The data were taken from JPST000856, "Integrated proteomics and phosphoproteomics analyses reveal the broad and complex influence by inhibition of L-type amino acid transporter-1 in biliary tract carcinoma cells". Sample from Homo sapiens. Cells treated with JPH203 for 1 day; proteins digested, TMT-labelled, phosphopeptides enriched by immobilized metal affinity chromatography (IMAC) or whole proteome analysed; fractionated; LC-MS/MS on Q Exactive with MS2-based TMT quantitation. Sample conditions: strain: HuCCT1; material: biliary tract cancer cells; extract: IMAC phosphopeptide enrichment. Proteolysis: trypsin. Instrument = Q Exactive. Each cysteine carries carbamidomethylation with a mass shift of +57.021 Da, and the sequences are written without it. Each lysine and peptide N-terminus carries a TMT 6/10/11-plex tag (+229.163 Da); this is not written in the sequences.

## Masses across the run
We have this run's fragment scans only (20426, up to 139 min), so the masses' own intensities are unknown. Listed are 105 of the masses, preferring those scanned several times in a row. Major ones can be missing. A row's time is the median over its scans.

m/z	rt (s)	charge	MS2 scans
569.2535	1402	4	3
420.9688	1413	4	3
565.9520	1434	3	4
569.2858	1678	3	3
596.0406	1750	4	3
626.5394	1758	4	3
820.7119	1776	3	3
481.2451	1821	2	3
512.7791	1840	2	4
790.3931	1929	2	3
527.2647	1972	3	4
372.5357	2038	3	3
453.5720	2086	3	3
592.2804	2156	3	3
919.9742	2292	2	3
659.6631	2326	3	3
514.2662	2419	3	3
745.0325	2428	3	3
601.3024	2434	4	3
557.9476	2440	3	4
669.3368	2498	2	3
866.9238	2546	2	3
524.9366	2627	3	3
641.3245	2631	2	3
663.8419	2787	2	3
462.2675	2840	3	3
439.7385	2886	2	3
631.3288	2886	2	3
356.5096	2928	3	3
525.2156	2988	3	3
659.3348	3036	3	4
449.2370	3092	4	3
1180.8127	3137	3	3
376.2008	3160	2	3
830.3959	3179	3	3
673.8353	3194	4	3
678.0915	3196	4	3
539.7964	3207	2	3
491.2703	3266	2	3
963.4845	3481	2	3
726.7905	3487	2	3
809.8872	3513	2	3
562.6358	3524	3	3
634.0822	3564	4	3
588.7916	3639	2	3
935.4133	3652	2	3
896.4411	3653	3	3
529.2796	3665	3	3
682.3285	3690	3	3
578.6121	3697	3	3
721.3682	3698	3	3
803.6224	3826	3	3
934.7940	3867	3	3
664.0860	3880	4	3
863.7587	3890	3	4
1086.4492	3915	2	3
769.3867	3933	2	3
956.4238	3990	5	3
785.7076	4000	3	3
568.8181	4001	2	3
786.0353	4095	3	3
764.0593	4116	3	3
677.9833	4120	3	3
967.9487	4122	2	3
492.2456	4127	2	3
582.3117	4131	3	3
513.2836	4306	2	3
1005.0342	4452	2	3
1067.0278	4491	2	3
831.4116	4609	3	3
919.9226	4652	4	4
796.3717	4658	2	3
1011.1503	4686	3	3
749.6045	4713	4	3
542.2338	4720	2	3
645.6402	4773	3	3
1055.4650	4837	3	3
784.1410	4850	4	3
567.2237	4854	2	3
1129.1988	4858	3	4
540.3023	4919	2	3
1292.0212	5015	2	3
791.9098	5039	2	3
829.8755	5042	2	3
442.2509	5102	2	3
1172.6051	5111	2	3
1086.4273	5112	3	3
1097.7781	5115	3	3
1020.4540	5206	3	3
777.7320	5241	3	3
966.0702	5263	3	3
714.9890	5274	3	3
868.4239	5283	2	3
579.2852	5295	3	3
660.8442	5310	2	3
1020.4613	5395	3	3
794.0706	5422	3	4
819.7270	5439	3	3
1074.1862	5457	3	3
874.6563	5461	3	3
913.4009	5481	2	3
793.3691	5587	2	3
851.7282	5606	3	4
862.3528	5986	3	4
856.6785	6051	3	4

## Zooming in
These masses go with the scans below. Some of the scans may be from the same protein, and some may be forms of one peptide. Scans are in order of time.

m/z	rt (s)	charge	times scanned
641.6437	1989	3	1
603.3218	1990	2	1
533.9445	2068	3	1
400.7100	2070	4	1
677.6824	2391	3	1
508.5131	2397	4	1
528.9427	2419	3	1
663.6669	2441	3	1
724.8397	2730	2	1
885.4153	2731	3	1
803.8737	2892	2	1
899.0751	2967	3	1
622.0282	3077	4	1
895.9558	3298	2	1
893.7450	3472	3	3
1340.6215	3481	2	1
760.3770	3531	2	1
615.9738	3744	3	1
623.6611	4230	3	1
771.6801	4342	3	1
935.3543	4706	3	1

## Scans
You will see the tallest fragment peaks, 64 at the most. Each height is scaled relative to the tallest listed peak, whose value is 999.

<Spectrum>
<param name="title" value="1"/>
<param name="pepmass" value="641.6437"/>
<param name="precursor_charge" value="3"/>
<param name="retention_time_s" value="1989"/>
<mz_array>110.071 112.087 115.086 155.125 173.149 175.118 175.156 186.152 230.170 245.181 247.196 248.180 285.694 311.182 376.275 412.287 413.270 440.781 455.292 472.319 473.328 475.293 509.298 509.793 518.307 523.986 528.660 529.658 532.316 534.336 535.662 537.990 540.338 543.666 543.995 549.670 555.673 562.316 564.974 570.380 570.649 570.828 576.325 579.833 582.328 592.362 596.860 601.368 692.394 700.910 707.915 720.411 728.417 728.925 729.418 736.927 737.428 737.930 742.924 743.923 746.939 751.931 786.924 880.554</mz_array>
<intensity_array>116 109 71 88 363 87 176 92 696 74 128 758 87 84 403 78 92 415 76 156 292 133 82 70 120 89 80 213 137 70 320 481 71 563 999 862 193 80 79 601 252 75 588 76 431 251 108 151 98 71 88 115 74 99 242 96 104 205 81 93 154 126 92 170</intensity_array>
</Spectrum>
What it could be: {"S(ph)RS(ph)RS(ph)PGRPPK": "probable"}
Peaks accounted for: whole tag 230.170 | y3 570.380 | y6++ 440.781 | y1 376.275 | y2 473.328 | y6 880.554 | y7-H3PO4++ 475.293 | imm. R-NH3 112.087 | y3++ 285.694 | b2-H3PO4 455.292

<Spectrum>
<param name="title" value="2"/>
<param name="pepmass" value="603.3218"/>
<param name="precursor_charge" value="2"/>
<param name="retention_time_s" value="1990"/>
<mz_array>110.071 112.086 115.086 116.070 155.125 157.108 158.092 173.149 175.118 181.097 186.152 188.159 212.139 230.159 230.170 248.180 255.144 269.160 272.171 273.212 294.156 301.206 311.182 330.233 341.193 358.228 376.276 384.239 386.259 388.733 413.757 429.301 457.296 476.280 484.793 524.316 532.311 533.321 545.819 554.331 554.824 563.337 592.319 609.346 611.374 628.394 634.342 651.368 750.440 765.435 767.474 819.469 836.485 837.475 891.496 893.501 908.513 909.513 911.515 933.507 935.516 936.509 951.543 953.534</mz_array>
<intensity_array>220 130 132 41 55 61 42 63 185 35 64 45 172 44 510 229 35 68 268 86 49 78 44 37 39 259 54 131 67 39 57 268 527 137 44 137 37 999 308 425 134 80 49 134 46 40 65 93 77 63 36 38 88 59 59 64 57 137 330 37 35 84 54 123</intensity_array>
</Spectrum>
What it could be: {"AGVPGRS(ph)PR": "confident"}
Peaks accounted for: b3 457.296 | whole tag 230.170 | precursor-H3PO4++ 554.331 | y2 272.171 | a3 429.301 | b2 358.228 | y1 175.118 | b6++ 384.239 | imm. R-NH3 112.086 | y6-H3PO4 651.368 | b7-H3PO4 836.485 | a1 273.212 | b1 301.206 | b6-NH3 750.440 | y1-H2O 157.108 | b5 611.374 | int. PGR 311.182 | y1-NH3 158.092 | y3-H3PO4 341.193 | a2 330.233 | b6 767.474 | y2-NH3 255.144

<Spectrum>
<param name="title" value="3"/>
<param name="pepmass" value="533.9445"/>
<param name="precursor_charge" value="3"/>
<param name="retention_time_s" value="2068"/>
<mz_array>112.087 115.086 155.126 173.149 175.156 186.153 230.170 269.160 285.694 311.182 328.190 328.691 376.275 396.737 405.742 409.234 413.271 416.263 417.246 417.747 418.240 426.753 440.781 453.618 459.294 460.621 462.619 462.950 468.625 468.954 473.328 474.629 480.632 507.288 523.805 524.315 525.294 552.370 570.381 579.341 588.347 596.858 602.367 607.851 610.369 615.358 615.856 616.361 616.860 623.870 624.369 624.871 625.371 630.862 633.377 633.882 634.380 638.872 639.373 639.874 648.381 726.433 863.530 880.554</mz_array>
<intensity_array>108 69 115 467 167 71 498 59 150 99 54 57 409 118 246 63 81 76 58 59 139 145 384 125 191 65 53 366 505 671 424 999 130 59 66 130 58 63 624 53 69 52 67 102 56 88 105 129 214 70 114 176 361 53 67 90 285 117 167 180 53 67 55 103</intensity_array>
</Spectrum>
Relative to scan 1, this peptide measures about 323.10 Da lighter. Shared peaks include scan 1's y1, y2, y3, y3++, y6 and y6++.
What it could be: {"S(ph)RS(ph)PGRPPK": "confident"}
Peaks accounted for: y3 570.381 | whole tag 230.170 | y2 473.328 | y1 376.275 | y6++ 440.781 | y3++ 285.694 | imm. R-NH3 112.087 | y6 880.554 | y3-H2O 552.370 | y6-NH3 863.530

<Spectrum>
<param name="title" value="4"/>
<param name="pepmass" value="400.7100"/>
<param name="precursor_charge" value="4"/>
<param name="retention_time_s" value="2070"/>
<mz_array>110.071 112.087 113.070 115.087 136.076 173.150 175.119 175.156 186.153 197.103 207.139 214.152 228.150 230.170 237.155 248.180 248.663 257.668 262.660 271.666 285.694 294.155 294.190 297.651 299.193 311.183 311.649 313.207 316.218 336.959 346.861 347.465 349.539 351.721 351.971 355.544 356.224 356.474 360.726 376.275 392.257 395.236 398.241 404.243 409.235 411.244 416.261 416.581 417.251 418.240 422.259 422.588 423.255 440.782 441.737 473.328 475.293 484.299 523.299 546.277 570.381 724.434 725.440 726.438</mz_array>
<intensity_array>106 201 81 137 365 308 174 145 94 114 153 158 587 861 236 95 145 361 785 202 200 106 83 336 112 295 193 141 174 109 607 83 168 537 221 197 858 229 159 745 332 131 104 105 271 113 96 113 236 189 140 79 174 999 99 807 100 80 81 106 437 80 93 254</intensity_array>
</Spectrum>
The same neutral mass as scan 3, in a different charge state and at about the same time. Recurring here: scan 3's y1, y2, y3, y3++ and y6++.
What it could be: {"S(ph)RS(ph)PGRPPK": "confident"}
Peaks accounted for: y6++ 440.782 | whole tag 230.170 | y2 473.328 | y1 376.275 | b2-H3PO4++ 228.150 | y3 570.381 | y5++ 392.257 | int. PGR 311.183 | imm. R-NH3 112.087 | y3++ 285.694 | b3-H3PO4++ 311.649 | y7-H3PO4++ 475.293 | y6+++ 294.190

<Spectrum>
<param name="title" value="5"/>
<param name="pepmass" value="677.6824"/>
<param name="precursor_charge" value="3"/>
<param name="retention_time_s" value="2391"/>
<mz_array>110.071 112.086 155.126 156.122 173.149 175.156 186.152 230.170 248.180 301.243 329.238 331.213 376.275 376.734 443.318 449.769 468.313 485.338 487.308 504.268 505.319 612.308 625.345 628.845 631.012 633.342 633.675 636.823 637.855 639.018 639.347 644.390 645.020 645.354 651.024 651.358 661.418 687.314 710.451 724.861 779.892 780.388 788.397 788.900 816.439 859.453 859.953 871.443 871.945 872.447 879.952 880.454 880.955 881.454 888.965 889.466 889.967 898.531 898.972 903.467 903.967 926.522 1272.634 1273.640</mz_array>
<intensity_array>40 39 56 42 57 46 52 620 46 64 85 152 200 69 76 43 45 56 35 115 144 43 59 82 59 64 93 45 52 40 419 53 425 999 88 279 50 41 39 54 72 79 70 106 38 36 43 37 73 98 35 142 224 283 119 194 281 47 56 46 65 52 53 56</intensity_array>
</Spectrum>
What it could be: {"VRGVS(ph)SESSGDREK": "probable", "VRGVSS(ph)ESSGDREK": "unlikely"}
Fragments explained for the first candidate: whole tag 230.170 | precursor-H3PO4+++ 645.020 | y1 376.275 | y3++ 331.213 | y2 505.319 | y7++ 504.268 | b1 329.238 | a1 301.243 | b2 485.338 | b11-H3PO4 13C 1273.640 | y12-H3PO4++ 724.861 | b11-H3PO4 1272.634 | y3-NH3 644.390 | b7-H3PO4 926.522 | y3 661.418 | y6-NH3 903.467 | b2-NH3 468.313 | b11-H3PO4++ 636.823 | y9++ 612.308 | imm. R-NH3 112.086 | b5-H3PO4 710.451 | y5-NH3 816.439 | y2-H2O 487.308

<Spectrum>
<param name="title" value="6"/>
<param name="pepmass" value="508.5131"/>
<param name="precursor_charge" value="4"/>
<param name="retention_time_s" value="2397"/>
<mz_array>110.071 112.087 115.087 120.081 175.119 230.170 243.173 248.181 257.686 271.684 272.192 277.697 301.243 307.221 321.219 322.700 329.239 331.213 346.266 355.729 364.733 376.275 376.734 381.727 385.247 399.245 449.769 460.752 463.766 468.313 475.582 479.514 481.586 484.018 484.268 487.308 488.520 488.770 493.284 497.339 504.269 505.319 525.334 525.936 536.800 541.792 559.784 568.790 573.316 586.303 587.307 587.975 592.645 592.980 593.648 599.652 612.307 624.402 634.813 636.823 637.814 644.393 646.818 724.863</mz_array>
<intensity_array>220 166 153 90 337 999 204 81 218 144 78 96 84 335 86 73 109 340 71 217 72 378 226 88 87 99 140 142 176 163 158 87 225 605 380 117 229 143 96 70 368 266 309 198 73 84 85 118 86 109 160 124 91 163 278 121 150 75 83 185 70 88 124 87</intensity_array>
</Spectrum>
Same neutral mass as scan 5, at another charge and at about the same time. Shared peaks include scan 5's b1, y1, y2, y3++, y7++ and y9++.
What it could be: {"VRGVS(ph)SESSGDREK": "likely", "VRGVSS(ph)ESSGDREK": "unlikely"}
Fragments explained for the first candidate: whole tag 230.170 | precursor-H3PO4++++ 484.018 | precursor-H3PO4++++ 13C 484.268 | y1 376.275 | y7++ 504.269 | y3++ 331.213 | b3-NH3 525.334 | y2 505.319 | b5-H3PO4++ 355.729 | b2++ 243.173 | b11-H3PO4++ 636.823 | b7-H3PO4++ 463.766 | imm. R-NH3 112.087 | b2-NH3 468.313 | y9++ 612.307 | b3++ 271.684 | y6++ 460.752 | y10-H3PO4++ 646.818 | y8++ 568.790 | y2-H2O 487.308 | b1 329.239 | b6-H3PO4++ 399.245 | y3-NH3 644.393 | y12-H3PO4++ 724.863 | b4++ 321.219 | y8-H2O++ 559.784 | a1 301.243 | b4-NH3 624.402 | y3-NH3++ 322.700

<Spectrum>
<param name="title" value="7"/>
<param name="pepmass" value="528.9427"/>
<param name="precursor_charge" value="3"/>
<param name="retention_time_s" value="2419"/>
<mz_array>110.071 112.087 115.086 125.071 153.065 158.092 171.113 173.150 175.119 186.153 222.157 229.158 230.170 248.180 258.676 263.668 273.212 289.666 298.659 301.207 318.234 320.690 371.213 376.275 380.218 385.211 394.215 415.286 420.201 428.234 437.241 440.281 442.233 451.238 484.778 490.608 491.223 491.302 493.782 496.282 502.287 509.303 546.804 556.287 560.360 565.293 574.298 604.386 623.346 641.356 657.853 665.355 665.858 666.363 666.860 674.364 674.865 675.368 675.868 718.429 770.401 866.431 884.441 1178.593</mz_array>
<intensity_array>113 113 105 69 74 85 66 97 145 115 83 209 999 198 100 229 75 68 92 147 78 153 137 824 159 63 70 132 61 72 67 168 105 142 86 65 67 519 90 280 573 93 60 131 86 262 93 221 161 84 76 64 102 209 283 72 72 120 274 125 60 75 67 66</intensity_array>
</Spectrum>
What it could be: {"ARS(ph)NENLDK": "confident"}
Peaks accounted for: whole tag 230.170 | y1 376.275 | y2 491.302 | precursor-H3PO4+++ 496.282 | b3-H3PO4++ 263.668 | y3 604.386 | b2++ 229.158 | b2-NH3 440.281 | b4-H3PO4++ 320.690 | b1 301.207 | b8-H3PO4++ 556.287 | y4 718.429 | imm. R-NH3 112.087 | b6-H3PO4++ 442.233 | a1 273.212 | b6++ 491.223 | b5-H3PO4++ 385.211

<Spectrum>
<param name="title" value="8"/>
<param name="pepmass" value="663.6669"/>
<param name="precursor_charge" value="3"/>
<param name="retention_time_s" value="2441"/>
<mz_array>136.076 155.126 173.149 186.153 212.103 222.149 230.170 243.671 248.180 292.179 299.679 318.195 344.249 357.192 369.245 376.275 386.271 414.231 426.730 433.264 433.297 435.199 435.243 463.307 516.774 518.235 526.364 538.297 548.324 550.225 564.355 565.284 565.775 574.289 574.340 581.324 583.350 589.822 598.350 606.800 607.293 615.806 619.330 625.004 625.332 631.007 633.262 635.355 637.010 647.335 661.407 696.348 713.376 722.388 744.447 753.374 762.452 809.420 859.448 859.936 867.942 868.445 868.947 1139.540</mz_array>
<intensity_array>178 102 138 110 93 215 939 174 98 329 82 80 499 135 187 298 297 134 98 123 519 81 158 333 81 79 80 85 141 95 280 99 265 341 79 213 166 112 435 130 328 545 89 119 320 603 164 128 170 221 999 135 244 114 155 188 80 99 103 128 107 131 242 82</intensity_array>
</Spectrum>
What it could be: {"RPDDRYDT(ph)PTSK": "confident"}
Peaks accounted for: y4 661.407 | whole tag 230.170 | precursor-H3PO4+++ 631.007 | b8-H3PO4++ 615.806 | b3 598.350 | b7++ 574.289 | y2 463.307 | y1 376.275 | b1 386.271 | y3 564.355 | b7-NH3++ 565.775 | b4 713.376 | y9-H3PO4++ 647.335 | b3-NH3 581.324 | y11-H3PO4++ 753.374 | imm. Y 136.076 | b5++ 435.243 | y5-H3PO4 744.447 | b4-NH3 696.348 | b4++ 357.192 | y8-H3PO4++ 589.822 | b7-H2O++ 565.284 | b5-NH3++ 426.730 | int. DDRY 550.225 | b3++ 299.679 | b6++ 516.774 | int. DRY 435.199

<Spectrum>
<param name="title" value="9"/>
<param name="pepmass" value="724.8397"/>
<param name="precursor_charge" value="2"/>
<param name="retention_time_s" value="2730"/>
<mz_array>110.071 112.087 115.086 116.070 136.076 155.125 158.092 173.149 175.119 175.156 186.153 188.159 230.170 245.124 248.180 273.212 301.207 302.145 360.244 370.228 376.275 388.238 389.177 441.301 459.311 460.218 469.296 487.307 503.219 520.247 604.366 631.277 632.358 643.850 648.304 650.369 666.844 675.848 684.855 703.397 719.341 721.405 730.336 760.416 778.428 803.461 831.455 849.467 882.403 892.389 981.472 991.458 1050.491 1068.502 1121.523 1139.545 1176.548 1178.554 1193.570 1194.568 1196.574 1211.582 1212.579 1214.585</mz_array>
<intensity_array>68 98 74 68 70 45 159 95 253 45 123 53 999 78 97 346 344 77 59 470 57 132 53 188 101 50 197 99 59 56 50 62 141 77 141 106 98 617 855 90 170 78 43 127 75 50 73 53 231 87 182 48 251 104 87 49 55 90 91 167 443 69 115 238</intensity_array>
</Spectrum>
What it could be: {"AS(ph)VYAGAGGSGSR": "confident"}
Peaks accounted for: whole tag 230.170 | precursor-H3PO4++ 675.848 | b2-H3PO4 370.228 | a1 273.212 | b1 301.207 | y1 175.119 | y12-H3PO4 1050.491 | y10 882.403 | b3-H3PO4 469.296 | y11 981.472 | y9 719.341 | y1-NH3 158.092 | y8 648.304 | b4-H3PO4 632.358 | b6-H3PO4 760.416 | imm. R-NH3 112.087 | b5-H3PO4 703.397 | y2-NH3 245.124 | y3-NH3 302.145 | b7-H3PO4 831.455 | imm. Y 136.076 | y8-NH3 631.277 | y6-NH3 503.219 | y6 520.247 | y4-NH3 389.177 | b4 730.336

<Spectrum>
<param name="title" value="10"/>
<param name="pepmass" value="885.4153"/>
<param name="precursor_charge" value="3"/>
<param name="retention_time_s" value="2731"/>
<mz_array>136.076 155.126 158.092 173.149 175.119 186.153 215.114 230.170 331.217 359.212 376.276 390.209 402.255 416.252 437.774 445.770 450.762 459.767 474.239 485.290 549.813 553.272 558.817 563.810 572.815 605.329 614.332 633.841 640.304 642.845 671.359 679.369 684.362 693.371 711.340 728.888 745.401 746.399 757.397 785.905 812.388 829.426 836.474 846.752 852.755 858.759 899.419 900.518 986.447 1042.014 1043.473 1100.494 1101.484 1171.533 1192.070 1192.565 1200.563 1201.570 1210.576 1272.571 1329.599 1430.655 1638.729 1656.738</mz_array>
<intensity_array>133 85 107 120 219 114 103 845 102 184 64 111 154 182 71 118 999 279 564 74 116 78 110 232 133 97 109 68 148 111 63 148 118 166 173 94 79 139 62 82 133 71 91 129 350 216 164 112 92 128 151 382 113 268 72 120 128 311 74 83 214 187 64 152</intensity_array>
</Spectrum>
What it could be: {"EDKS(ph)PETGTAGGSSTASYSAGR": "confident"}
Peaks accounted for: b4-H3PO4++ 450.762 | whole tag 230.170 | b2 474.239 | y12 1100.494 | precursor-H3PO4+++ 852.755 | y13 1171.533 | b6-H3PO4++ 563.810 | y1 175.119 | y15 1329.599 | y16 1430.655 | b1 359.212 | b3++ 416.252 | y7 711.340 | b9-H3PO4++ 693.371 | y9 899.419 | y18 1656.738 | y11 1043.473 | y6 640.304 | imm. Y 136.076 | y8 812.388 | y20-H3PO4++ 1042.014 | b4-H3PO4 900.518 | b8-H3PO4++ 642.845 | y4 390.209 | b7-H3PO4++ 614.332 | y1-NH3 158.092 | y2-NH3 215.114 | a1 331.217 | b10-H3PO4++ 728.888 | y10 986.447 | y14 1272.571 | b12-H3PO4++ 785.905 | y5 553.272 | b13-H3PO4++ 829.426 | y18-H2O 1638.729 | b11-H3PO4++ 757.397

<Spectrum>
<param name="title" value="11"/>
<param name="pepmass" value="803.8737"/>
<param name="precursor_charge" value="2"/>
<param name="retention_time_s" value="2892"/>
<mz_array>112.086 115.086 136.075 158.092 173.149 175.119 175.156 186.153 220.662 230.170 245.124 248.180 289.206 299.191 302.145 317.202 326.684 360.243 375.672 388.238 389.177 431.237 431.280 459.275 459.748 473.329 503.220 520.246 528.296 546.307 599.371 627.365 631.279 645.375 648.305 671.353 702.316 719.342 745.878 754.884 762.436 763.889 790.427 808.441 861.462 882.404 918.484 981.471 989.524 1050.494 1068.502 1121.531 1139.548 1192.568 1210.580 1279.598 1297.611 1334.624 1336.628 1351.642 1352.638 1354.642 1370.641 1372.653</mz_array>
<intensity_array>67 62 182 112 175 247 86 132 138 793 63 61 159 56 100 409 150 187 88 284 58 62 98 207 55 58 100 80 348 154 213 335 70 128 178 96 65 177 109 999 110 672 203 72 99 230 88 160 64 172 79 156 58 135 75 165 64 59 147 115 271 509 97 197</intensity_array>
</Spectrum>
Relative to scan 9, the neutral mass is about 158.07 Da heavier. Recurring here: that scan's y1, y6, y8, y9, y10 and y11. Shifted by that mass: that scan's b1 to 459.275 (b3 here).
What it could be: {"SAAS(ph)VYAGAGGSGSR": "confident"}
Peaks accounted for: precursor-H3PO4++ 754.884 | whole tag 230.170 | b1 317.202 | b4-H3PO4 528.296 | b5-H3PO4 627.365 | b2 388.238 | y1 175.119 | y10 882.404 | b3 459.275 | b6-H3PO4 790.427 | a2 360.243 | imm. Y 136.075 | y8 648.305 | y9 719.342 | y12-H3PO4 1050.494 | y11 981.471 | a1 289.206 | y13-H3PO4 1121.531 | y14-H3PO4 1192.568 | y1-NH3 158.092 | y6-NH3 503.220 | y3-NH3 302.145 | b7-H3PO4 861.462 | a3 431.280 | b8-H3PO4 918.484 | y6 520.246 | y8-NH3 631.279 | imm. R-NH3 112.086 | y9-NH3 702.316 | b9-H3PO4 989.524 | y2-NH3 245.124 | y4-NH3 389.177

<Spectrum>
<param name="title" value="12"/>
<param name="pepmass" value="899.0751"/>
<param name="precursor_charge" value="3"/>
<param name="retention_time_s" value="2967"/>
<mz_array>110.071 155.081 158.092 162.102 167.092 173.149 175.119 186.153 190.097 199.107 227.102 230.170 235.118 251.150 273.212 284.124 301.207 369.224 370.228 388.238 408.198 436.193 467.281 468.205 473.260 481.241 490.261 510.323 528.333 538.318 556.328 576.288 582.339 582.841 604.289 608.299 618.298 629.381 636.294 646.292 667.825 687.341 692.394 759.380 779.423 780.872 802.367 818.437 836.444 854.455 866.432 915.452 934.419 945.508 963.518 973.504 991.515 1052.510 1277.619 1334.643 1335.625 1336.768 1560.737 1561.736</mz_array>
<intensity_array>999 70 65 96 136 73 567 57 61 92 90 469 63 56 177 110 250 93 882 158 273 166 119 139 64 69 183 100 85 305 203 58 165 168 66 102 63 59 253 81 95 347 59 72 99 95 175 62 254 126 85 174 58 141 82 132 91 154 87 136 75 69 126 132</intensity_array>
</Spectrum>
What it could be: {"AS(ph)PAPGSGHPEGPGAHLDM(ox)NSLDR": "probable"}
Peaks accounted for: imm. H 110.071 | b2-H3PO4 370.228 | y1 175.119 | whole tag 230.170 | y6-CH4SO 687.341 | b4-H3PO4 538.318 | b8-H3PO4 836.444 | b4 636.294 | b1 301.207 | y4 490.261 | a1 273.212 | y7-CH4SO 802.367 | y8-CH4SO 915.452 | int. PGSGH 436.193 | y9-CH4SO 1052.510 | b2 468.205 | y13-CH4SO 1334.643 | b9-H3PO4 973.504 | y15-CH4SO 13C 1561.736 | y15-CH4SO 1560.737 | b3-H3PO4 467.281 | int. PEG 284.124 | a4 608.299 | b7-H3PO4 779.423 | int. PE-CO 199.107 | int. PE 227.102 | y12-CH4SO 1277.619 | int. PG 155.081 | y1-NH3 158.092 | int. HP 235.118 | b6-H3PO4 692.394 | b8 934.419 | int. HL 251.150

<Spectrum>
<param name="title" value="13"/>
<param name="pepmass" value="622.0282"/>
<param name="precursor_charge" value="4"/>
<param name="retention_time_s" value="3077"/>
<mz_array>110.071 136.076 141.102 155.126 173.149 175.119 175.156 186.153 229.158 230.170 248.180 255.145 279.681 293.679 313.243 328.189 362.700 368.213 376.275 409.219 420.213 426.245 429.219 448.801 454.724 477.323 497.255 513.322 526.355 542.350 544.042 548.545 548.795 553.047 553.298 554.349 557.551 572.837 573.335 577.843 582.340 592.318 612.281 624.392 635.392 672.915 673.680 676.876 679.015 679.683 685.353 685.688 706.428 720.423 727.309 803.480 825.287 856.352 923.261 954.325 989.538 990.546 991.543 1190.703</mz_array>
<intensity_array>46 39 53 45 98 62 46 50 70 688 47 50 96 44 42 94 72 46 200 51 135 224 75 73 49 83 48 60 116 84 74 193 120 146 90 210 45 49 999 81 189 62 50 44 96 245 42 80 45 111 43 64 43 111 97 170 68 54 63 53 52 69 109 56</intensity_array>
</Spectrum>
What it could be: {"ARES(ph)S(ph)DS(ph)EEEYKK": "probable"}
Peaks accounted for: whole tag 230.170 | y1 376.275 | b4-H3PO4++ 328.189 | y5++ 577.843 | y7-H3PO4++ 676.876 | y3++ 448.801 | b2++ 229.158 | y4++ 513.322 | b3++ 293.679 | imm. Y 136.076

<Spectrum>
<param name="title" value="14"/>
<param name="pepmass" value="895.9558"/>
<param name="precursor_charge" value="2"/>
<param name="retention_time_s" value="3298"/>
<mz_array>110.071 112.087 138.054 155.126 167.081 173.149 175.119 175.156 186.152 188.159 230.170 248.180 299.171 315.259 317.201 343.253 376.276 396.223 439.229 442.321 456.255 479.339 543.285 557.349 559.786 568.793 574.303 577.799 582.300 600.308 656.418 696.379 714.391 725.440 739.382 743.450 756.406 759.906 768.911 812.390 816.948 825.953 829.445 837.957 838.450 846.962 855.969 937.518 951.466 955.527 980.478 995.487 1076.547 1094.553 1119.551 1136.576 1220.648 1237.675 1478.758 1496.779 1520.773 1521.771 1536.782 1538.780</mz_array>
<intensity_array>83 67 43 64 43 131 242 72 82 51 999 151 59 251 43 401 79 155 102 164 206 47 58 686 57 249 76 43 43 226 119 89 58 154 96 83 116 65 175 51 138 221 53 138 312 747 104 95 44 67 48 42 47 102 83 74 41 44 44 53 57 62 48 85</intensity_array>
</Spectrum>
What it could be: {"LVDVS(ph)PDRGSPPSR": "confident"}
Peaks accounted for: whole tag 230.170 | precursor-H3PO4++ 846.962 | b3 557.349 | b1 343.253 | a1 315.259 | y11-H3PO4++ 568.793 | y1 175.119 | y6 600.308 | y4 456.255 | b2 442.321 | b5-H3PO4 725.440 | b4 656.418 | y7 756.406 | y4-NH3 439.229 | y7-NH3 739.382 | b7-H3PO4 937.518 | y11-H3PO4 1136.576 | imm. R-NH3 112.087 | b13-H3PO4++ 759.906 | y5 543.285 | y9-NH3 951.466 | b10-H3PO4 1237.675 | y6-H2O 582.300

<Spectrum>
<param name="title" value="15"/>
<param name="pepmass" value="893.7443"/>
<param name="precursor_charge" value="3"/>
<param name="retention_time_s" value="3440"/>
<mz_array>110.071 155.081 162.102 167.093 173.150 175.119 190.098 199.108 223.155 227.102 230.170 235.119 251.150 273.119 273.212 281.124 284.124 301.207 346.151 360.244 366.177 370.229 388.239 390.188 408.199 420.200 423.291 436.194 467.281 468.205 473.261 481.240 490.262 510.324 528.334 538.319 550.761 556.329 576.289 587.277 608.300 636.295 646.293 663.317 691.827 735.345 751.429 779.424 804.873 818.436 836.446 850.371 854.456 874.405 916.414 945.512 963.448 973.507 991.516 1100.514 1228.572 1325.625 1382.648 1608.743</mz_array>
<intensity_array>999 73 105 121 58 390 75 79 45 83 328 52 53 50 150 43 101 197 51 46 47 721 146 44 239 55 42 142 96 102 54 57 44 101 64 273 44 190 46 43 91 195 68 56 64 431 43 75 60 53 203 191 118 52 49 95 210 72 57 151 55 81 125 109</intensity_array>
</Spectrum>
Against scan 12, the neutral mass is about 15.99 Da lighter. The peaks in common include scan 12's b1, b2, b4, y1 and y4.
What it could be: {"AS(ph)PAPGSGHPEGPGAHLDMNSLDR": "confident"}
Peaks accounted for: imm. H 110.071 | b2-H3PO4 370.229 | y6 735.345 | y1 175.119 | whole tag 230.170 | b4-H3PO4 538.319 | y8 963.448 | b8-H3PO4 836.446 | b1 301.207 | b4 636.295 | y7 850.371 | y9 1100.514 | a1 273.212 | int. PGSGH 436.194 | y13 1382.648 | y15 1608.743 | b2 468.205 | int. PEG 284.124 | b3-H3PO4 467.281 | a4 608.300 | int. PE 227.102 | y12 1325.625 | int. PE-CO 199.108 | b7-H3PO4 779.424 | int. PG 155.081 | b9-H3PO4 973.507 | y13++ 691.827 | y15++ 804.873 | y12++ 663.317 | y11 1228.572 | int. HL 251.150 | int. HP 235.119 | y2-NH3 273.119 | b8-H2O 916.414 | int. HLD 366.177 | int. HL-CO 223.155 | y4 490.262 | y9++ 550.761 | y5-NH3 587.277

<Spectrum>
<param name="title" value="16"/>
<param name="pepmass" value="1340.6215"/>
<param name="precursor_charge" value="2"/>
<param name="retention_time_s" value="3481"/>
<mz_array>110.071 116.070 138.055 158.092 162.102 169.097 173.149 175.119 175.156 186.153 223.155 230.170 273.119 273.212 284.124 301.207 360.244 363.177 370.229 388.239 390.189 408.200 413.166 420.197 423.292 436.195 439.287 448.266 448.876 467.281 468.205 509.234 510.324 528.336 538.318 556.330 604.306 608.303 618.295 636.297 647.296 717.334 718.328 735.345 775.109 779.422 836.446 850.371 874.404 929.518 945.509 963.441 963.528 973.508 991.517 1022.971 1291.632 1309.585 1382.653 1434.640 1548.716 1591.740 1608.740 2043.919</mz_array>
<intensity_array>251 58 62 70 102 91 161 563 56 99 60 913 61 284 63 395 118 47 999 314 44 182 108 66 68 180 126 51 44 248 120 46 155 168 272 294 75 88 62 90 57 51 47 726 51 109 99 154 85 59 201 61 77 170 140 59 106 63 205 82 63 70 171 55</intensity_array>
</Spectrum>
What it could be: {"AS(ph)PAPGSGHPEGPGAHLDMNSLDR with an M+1 precursor": "confident"}
Peaks accounted for: b2-H3PO4 370.229 | whole tag 230.170 | y6 735.345 | y1 175.119 | b1 301.207 | a1 273.212 | b4-H3PO4 538.318 | imm. H 110.071 | b3-H3PO4 467.281 | y13 1382.653 | int. PGSGH 436.195 | y15 1608.740 | b9-H3PO4 973.508 | y7 850.371 | b2 468.205 | b7-H3PO4 779.422 | b8-H3PO4 836.446 | int. PA 169.097 | b4 636.297 | a4 608.303 | y5 604.306 | y1-NH3 158.092 | int. PEG 284.124 | y2-NH3 273.119 | y20 2043.919 | y6-H2O 717.334 | int. PGAH 363.177 | int. PEGPGA 509.234

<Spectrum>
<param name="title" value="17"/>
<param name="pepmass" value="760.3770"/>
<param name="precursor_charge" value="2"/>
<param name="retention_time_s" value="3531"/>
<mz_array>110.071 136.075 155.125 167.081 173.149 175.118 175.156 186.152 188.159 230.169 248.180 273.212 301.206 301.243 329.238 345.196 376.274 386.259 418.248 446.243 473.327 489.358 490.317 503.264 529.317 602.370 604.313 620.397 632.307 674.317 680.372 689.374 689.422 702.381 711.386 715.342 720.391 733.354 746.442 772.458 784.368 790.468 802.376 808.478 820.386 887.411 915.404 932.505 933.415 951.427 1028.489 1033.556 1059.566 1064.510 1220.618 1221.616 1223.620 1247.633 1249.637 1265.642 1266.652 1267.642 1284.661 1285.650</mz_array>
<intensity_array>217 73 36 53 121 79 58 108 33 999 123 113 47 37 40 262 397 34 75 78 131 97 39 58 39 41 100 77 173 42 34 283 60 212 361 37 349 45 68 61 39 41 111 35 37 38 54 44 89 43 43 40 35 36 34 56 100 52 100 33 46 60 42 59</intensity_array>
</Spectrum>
What it could be: {"DTGETS(ph)MLK": "confident"}
Peaks accounted for: whole tag 230.169 | y1 376.274 | precursor-H3PO4++ 711.386 | b1 345.196 | b4 632.307 | b6-H3PO4 802.376 | a4 604.313 | y2 489.358 | b7-H3PO4 933.415 | b2 446.243 | y3 620.397 | a2 418.248 | y4-H3PO4 689.422 | b3 503.264 | b5 733.354 | y5-H3PO4 790.468 | b5-H2O 715.342

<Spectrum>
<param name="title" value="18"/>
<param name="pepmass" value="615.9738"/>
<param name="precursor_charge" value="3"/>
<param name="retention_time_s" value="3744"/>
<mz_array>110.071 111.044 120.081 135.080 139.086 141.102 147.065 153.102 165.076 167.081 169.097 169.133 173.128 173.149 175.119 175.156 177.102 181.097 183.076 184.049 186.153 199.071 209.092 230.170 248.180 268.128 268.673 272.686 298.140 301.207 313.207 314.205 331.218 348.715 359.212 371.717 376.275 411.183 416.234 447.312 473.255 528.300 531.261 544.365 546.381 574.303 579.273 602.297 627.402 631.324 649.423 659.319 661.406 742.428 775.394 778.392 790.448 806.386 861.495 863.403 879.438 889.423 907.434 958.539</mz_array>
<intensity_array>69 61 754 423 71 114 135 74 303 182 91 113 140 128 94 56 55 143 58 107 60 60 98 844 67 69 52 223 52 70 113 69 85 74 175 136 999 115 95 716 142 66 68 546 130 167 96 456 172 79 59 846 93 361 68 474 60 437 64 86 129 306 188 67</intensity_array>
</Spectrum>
What it could be: {"EGGEGFTVDT(ph)PAK": "confident"}
Peaks accounted for: y1 376.275 | b5 659.319 | whole tag 230.170 | imm. F 120.081 | y2 447.312 | y3 544.365 | a6 778.392 | b4 602.297 | b6 806.386 | y5-H3PO4 742.428 | b7-H2O 889.423 | y3++ 272.686 | b7 907.434 | b1 359.212 | y4-H3PO4 627.402 | a4 574.303 | b3 473.255 | y5-H3PO4++ 371.717 | a7 879.438 | int. PA-CO 141.102 | b2 416.234 | int. PA 169.097 | a1 331.218 | a5 631.324 | y4-H3PO4++ 314.205

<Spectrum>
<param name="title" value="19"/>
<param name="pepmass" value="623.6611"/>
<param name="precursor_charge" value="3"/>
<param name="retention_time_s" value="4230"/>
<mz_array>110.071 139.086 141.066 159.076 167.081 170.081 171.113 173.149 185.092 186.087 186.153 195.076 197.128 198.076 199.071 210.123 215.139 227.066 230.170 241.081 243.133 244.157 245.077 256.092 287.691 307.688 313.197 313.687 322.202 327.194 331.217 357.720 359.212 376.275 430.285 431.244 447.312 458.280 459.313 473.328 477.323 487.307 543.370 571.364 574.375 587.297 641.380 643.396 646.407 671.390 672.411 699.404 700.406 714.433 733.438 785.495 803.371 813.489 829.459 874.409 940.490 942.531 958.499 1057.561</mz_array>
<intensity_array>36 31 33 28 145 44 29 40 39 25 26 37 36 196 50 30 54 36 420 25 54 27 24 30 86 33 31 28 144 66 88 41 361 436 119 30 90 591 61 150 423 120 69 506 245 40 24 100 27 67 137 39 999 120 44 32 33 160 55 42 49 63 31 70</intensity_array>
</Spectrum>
What it could be: {"EVIEIEDAS(ph)PTK": "confident"}
Peaks accounted for: b4 700.406 | b2 458.280 | b3 571.364 | y1 376.275 | y2 477.323 | whole tag 230.170 | b1 359.212 | y3 574.375 | b5 813.489 | y4-H3PO4++ 322.202 | a4 672.411 | y5-H3PO4 714.433 | a2 430.285 | y4-H3PO4 643.396 | a1 331.217 | y3++ 287.691 | b7 1057.561 | a3 543.370 | b6 942.531 | y2-H2O 459.313 | y6-H3PO4 829.459 | int. IE 243.133 | int. IE-CO 215.139 | y5-H3PO4++ 357.720 | int. ED-H2O 227.066 | a5 785.495 | y7-H3PO4 958.499 | int. ED 245.077

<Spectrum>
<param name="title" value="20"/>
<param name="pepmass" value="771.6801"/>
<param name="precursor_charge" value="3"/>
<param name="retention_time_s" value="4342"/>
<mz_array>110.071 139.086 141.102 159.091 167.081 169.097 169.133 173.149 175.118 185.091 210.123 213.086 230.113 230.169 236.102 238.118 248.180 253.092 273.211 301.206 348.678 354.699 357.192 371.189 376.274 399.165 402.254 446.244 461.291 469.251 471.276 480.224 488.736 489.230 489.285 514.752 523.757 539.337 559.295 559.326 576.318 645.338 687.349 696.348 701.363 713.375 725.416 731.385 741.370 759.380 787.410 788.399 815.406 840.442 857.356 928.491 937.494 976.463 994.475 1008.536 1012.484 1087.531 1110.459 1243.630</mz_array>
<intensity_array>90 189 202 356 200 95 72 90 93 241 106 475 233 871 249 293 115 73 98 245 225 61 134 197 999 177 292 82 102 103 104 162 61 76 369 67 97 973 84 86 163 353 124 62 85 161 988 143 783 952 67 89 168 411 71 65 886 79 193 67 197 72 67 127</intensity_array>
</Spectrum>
What it could be: {"ATSSS(ph)NPSS(ph)PAPDWYK": "likely", "ATSSS(ph)NPS(ph)SPAPDWYK": "unlikely"}
Fragments explained for the first candidate: y1 376.274 | y3 725.416 | y2 539.337 | b6-H3PO4 759.380 | y5 937.494 | whole tag 230.169 | int. PD 213.086 | y4 840.442 | b3 489.285 | imm. W 159.091 | b5-H3PO4 645.338 | b2 402.254 | b1 301.206 | int. PS 185.091 | int. PA-CO 141.102 | int. PS-H2O 167.081 | int. PDW 399.165 | b4 576.318 | b3-H2O 471.276 | y5++ 469.251 | a3 461.291 | a1 273.211 | int. PA 169.097 | b6 857.356 | y6 1008.536 | b9-H3PO4 1110.459 | y3-NH3++ 354.699

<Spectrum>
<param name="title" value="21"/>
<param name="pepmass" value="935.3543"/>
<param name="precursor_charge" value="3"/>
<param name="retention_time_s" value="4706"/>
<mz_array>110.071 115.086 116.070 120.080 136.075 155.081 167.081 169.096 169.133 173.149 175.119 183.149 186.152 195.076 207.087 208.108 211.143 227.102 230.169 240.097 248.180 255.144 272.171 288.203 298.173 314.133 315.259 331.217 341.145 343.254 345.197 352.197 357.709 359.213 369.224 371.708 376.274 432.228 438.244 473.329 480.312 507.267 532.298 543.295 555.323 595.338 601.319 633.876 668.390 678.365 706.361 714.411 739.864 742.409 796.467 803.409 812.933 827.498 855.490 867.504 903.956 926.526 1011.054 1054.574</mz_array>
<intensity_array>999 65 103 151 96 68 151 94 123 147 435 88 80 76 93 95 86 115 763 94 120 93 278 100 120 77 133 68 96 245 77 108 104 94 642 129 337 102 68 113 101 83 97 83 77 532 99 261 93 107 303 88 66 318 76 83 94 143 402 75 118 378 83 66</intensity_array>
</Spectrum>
What it could be: {"LHDFLAHSSEES(ph)EET(ph)S(ph)S(ph)PPR": "unlikely", "LHDFLAHS(ph)SEES(ph)EETS(ph)S(ph)PPR": "unlikely", "LHDFLAHSS(ph)EES(ph)EETS(ph)S(ph)PPR": "unlikely", "LHDFLAHS(ph)S(ph)EESEETS(ph)S(ph)PPR": "unlikely"}
Fragments explained for the first candidate: imm. H 110.071 | whole tag 230.169 | y3 369.224 | b3 595.338 | y1 175.119 | b5 855.490 | b6 926.526 | b4 742.409 | y2 272.171 | b1 343.254 | imm. F 120.080 | a5 827.498 | a1 315.259 | b4++ 371.708 | b3++ 298.173 | y3-NH3 352.197 | b2 480.312 | b7++ 532.298 | y2-NH3 255.144 | a4 714.411 | y4-H3PO4 438.244

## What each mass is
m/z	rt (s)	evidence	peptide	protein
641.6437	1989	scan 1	S(ph)RS(ph)RS(ph)PGRPPK	LBR
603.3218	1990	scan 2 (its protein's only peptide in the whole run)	AGVPGRS(ph)PR	ZFTA (rests on one peptide)
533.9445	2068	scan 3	S(ph)RS(ph)PGRPPK	LBR
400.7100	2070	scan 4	S(ph)RS(ph)PGRPPK	LBR
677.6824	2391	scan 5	VRGVS(ph)SESSGDREK (site uncertain)	SF3B2
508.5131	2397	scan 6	VRGVS(ph)SESSGDREK (site uncertain)	SF3B2
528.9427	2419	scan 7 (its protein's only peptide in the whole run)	ARS(ph)NENLDK	FYTTD1 (rests on one peptide)
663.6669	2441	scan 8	RPDDRYDT(ph)PTSK	SETD2
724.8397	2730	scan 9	AS(ph)VYAGAGGSGSR	KRT18 (or a close relative)
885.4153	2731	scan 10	EDKS(ph)PETGTAGGSSTASYSAGR	BOD1L1
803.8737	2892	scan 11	SAAS(ph)VYAGAGGSGSR	KRT18 (or a close relative)
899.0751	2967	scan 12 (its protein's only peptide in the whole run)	AS(ph)PAPGSGHPEGPGAHLDM(ox)NSLDR	TOMM70 (rests on one peptide)
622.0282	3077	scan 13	ARES(ph)S(ph)DS(ph)EEEYKK	SETD2
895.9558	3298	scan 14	LVDVS(ph)PDRGSPPSR	GTSE1
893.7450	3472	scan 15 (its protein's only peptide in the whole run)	AS(ph)PAPGSGHPEGPGAHLDMNSLDR	TOMM70 (rests on one peptide)
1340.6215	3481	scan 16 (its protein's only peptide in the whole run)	AS(ph)PAPGSGHPEGPGAHLDMNSLDR with an M+1 precursor	TOMM70 (rests on one peptide)
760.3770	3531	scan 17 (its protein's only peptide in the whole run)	DTGETS(ph)MLK	STEAP1 (or a close relative) (rests on one peptide)
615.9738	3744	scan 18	EGGEGFTVDT(ph)PAK	BOD1L1
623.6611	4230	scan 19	EVIEIEDAS(ph)PTK	ATRX
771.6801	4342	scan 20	ATSSS(ph)NPSS(ph)PAPDWYK (site uncertain)	ATRX
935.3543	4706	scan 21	LHDFLAHSSEES(ph)EET(ph)S(ph)S(ph)PPR (only a guess)	ATRX, if the peptide is right

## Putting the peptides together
- Scans 1, 3 and 4: 2 peptides of Delta(14)-sterol reductase LBR (LBR, Q14739). These scans cover residues 82-92 of its 615 residues.
- Scans 8 and 13: 2 peptides of Histone-lysine N-methyltransferase SETD2 (SETD2, Q9BYW2). These scans cover residues 455-467 and 2094-2105 of its 2564 residues.
- Scans 9 and 11: 2 peptides of Keratin, type I cytoskeletal 18 (KRT18, P05783). These scans cover residues 31-45 of its 430 residues.
- Scans 10 and 18: 2 peptides of Biorientation of chromosomes in cell division protein 1-like 1 (BOD1L1, Q8NFC6). These scans cover residues 1345-1357 and 2472-2493 of its 3051 residues.
- Scans 19 and 20: 2 peptides of Transcriptional regulator ATRX (ATRX, P46100). These scans cover residues 1519-1530 and 1988-2003 of its 2492 residues. Scan 21 may belong here too.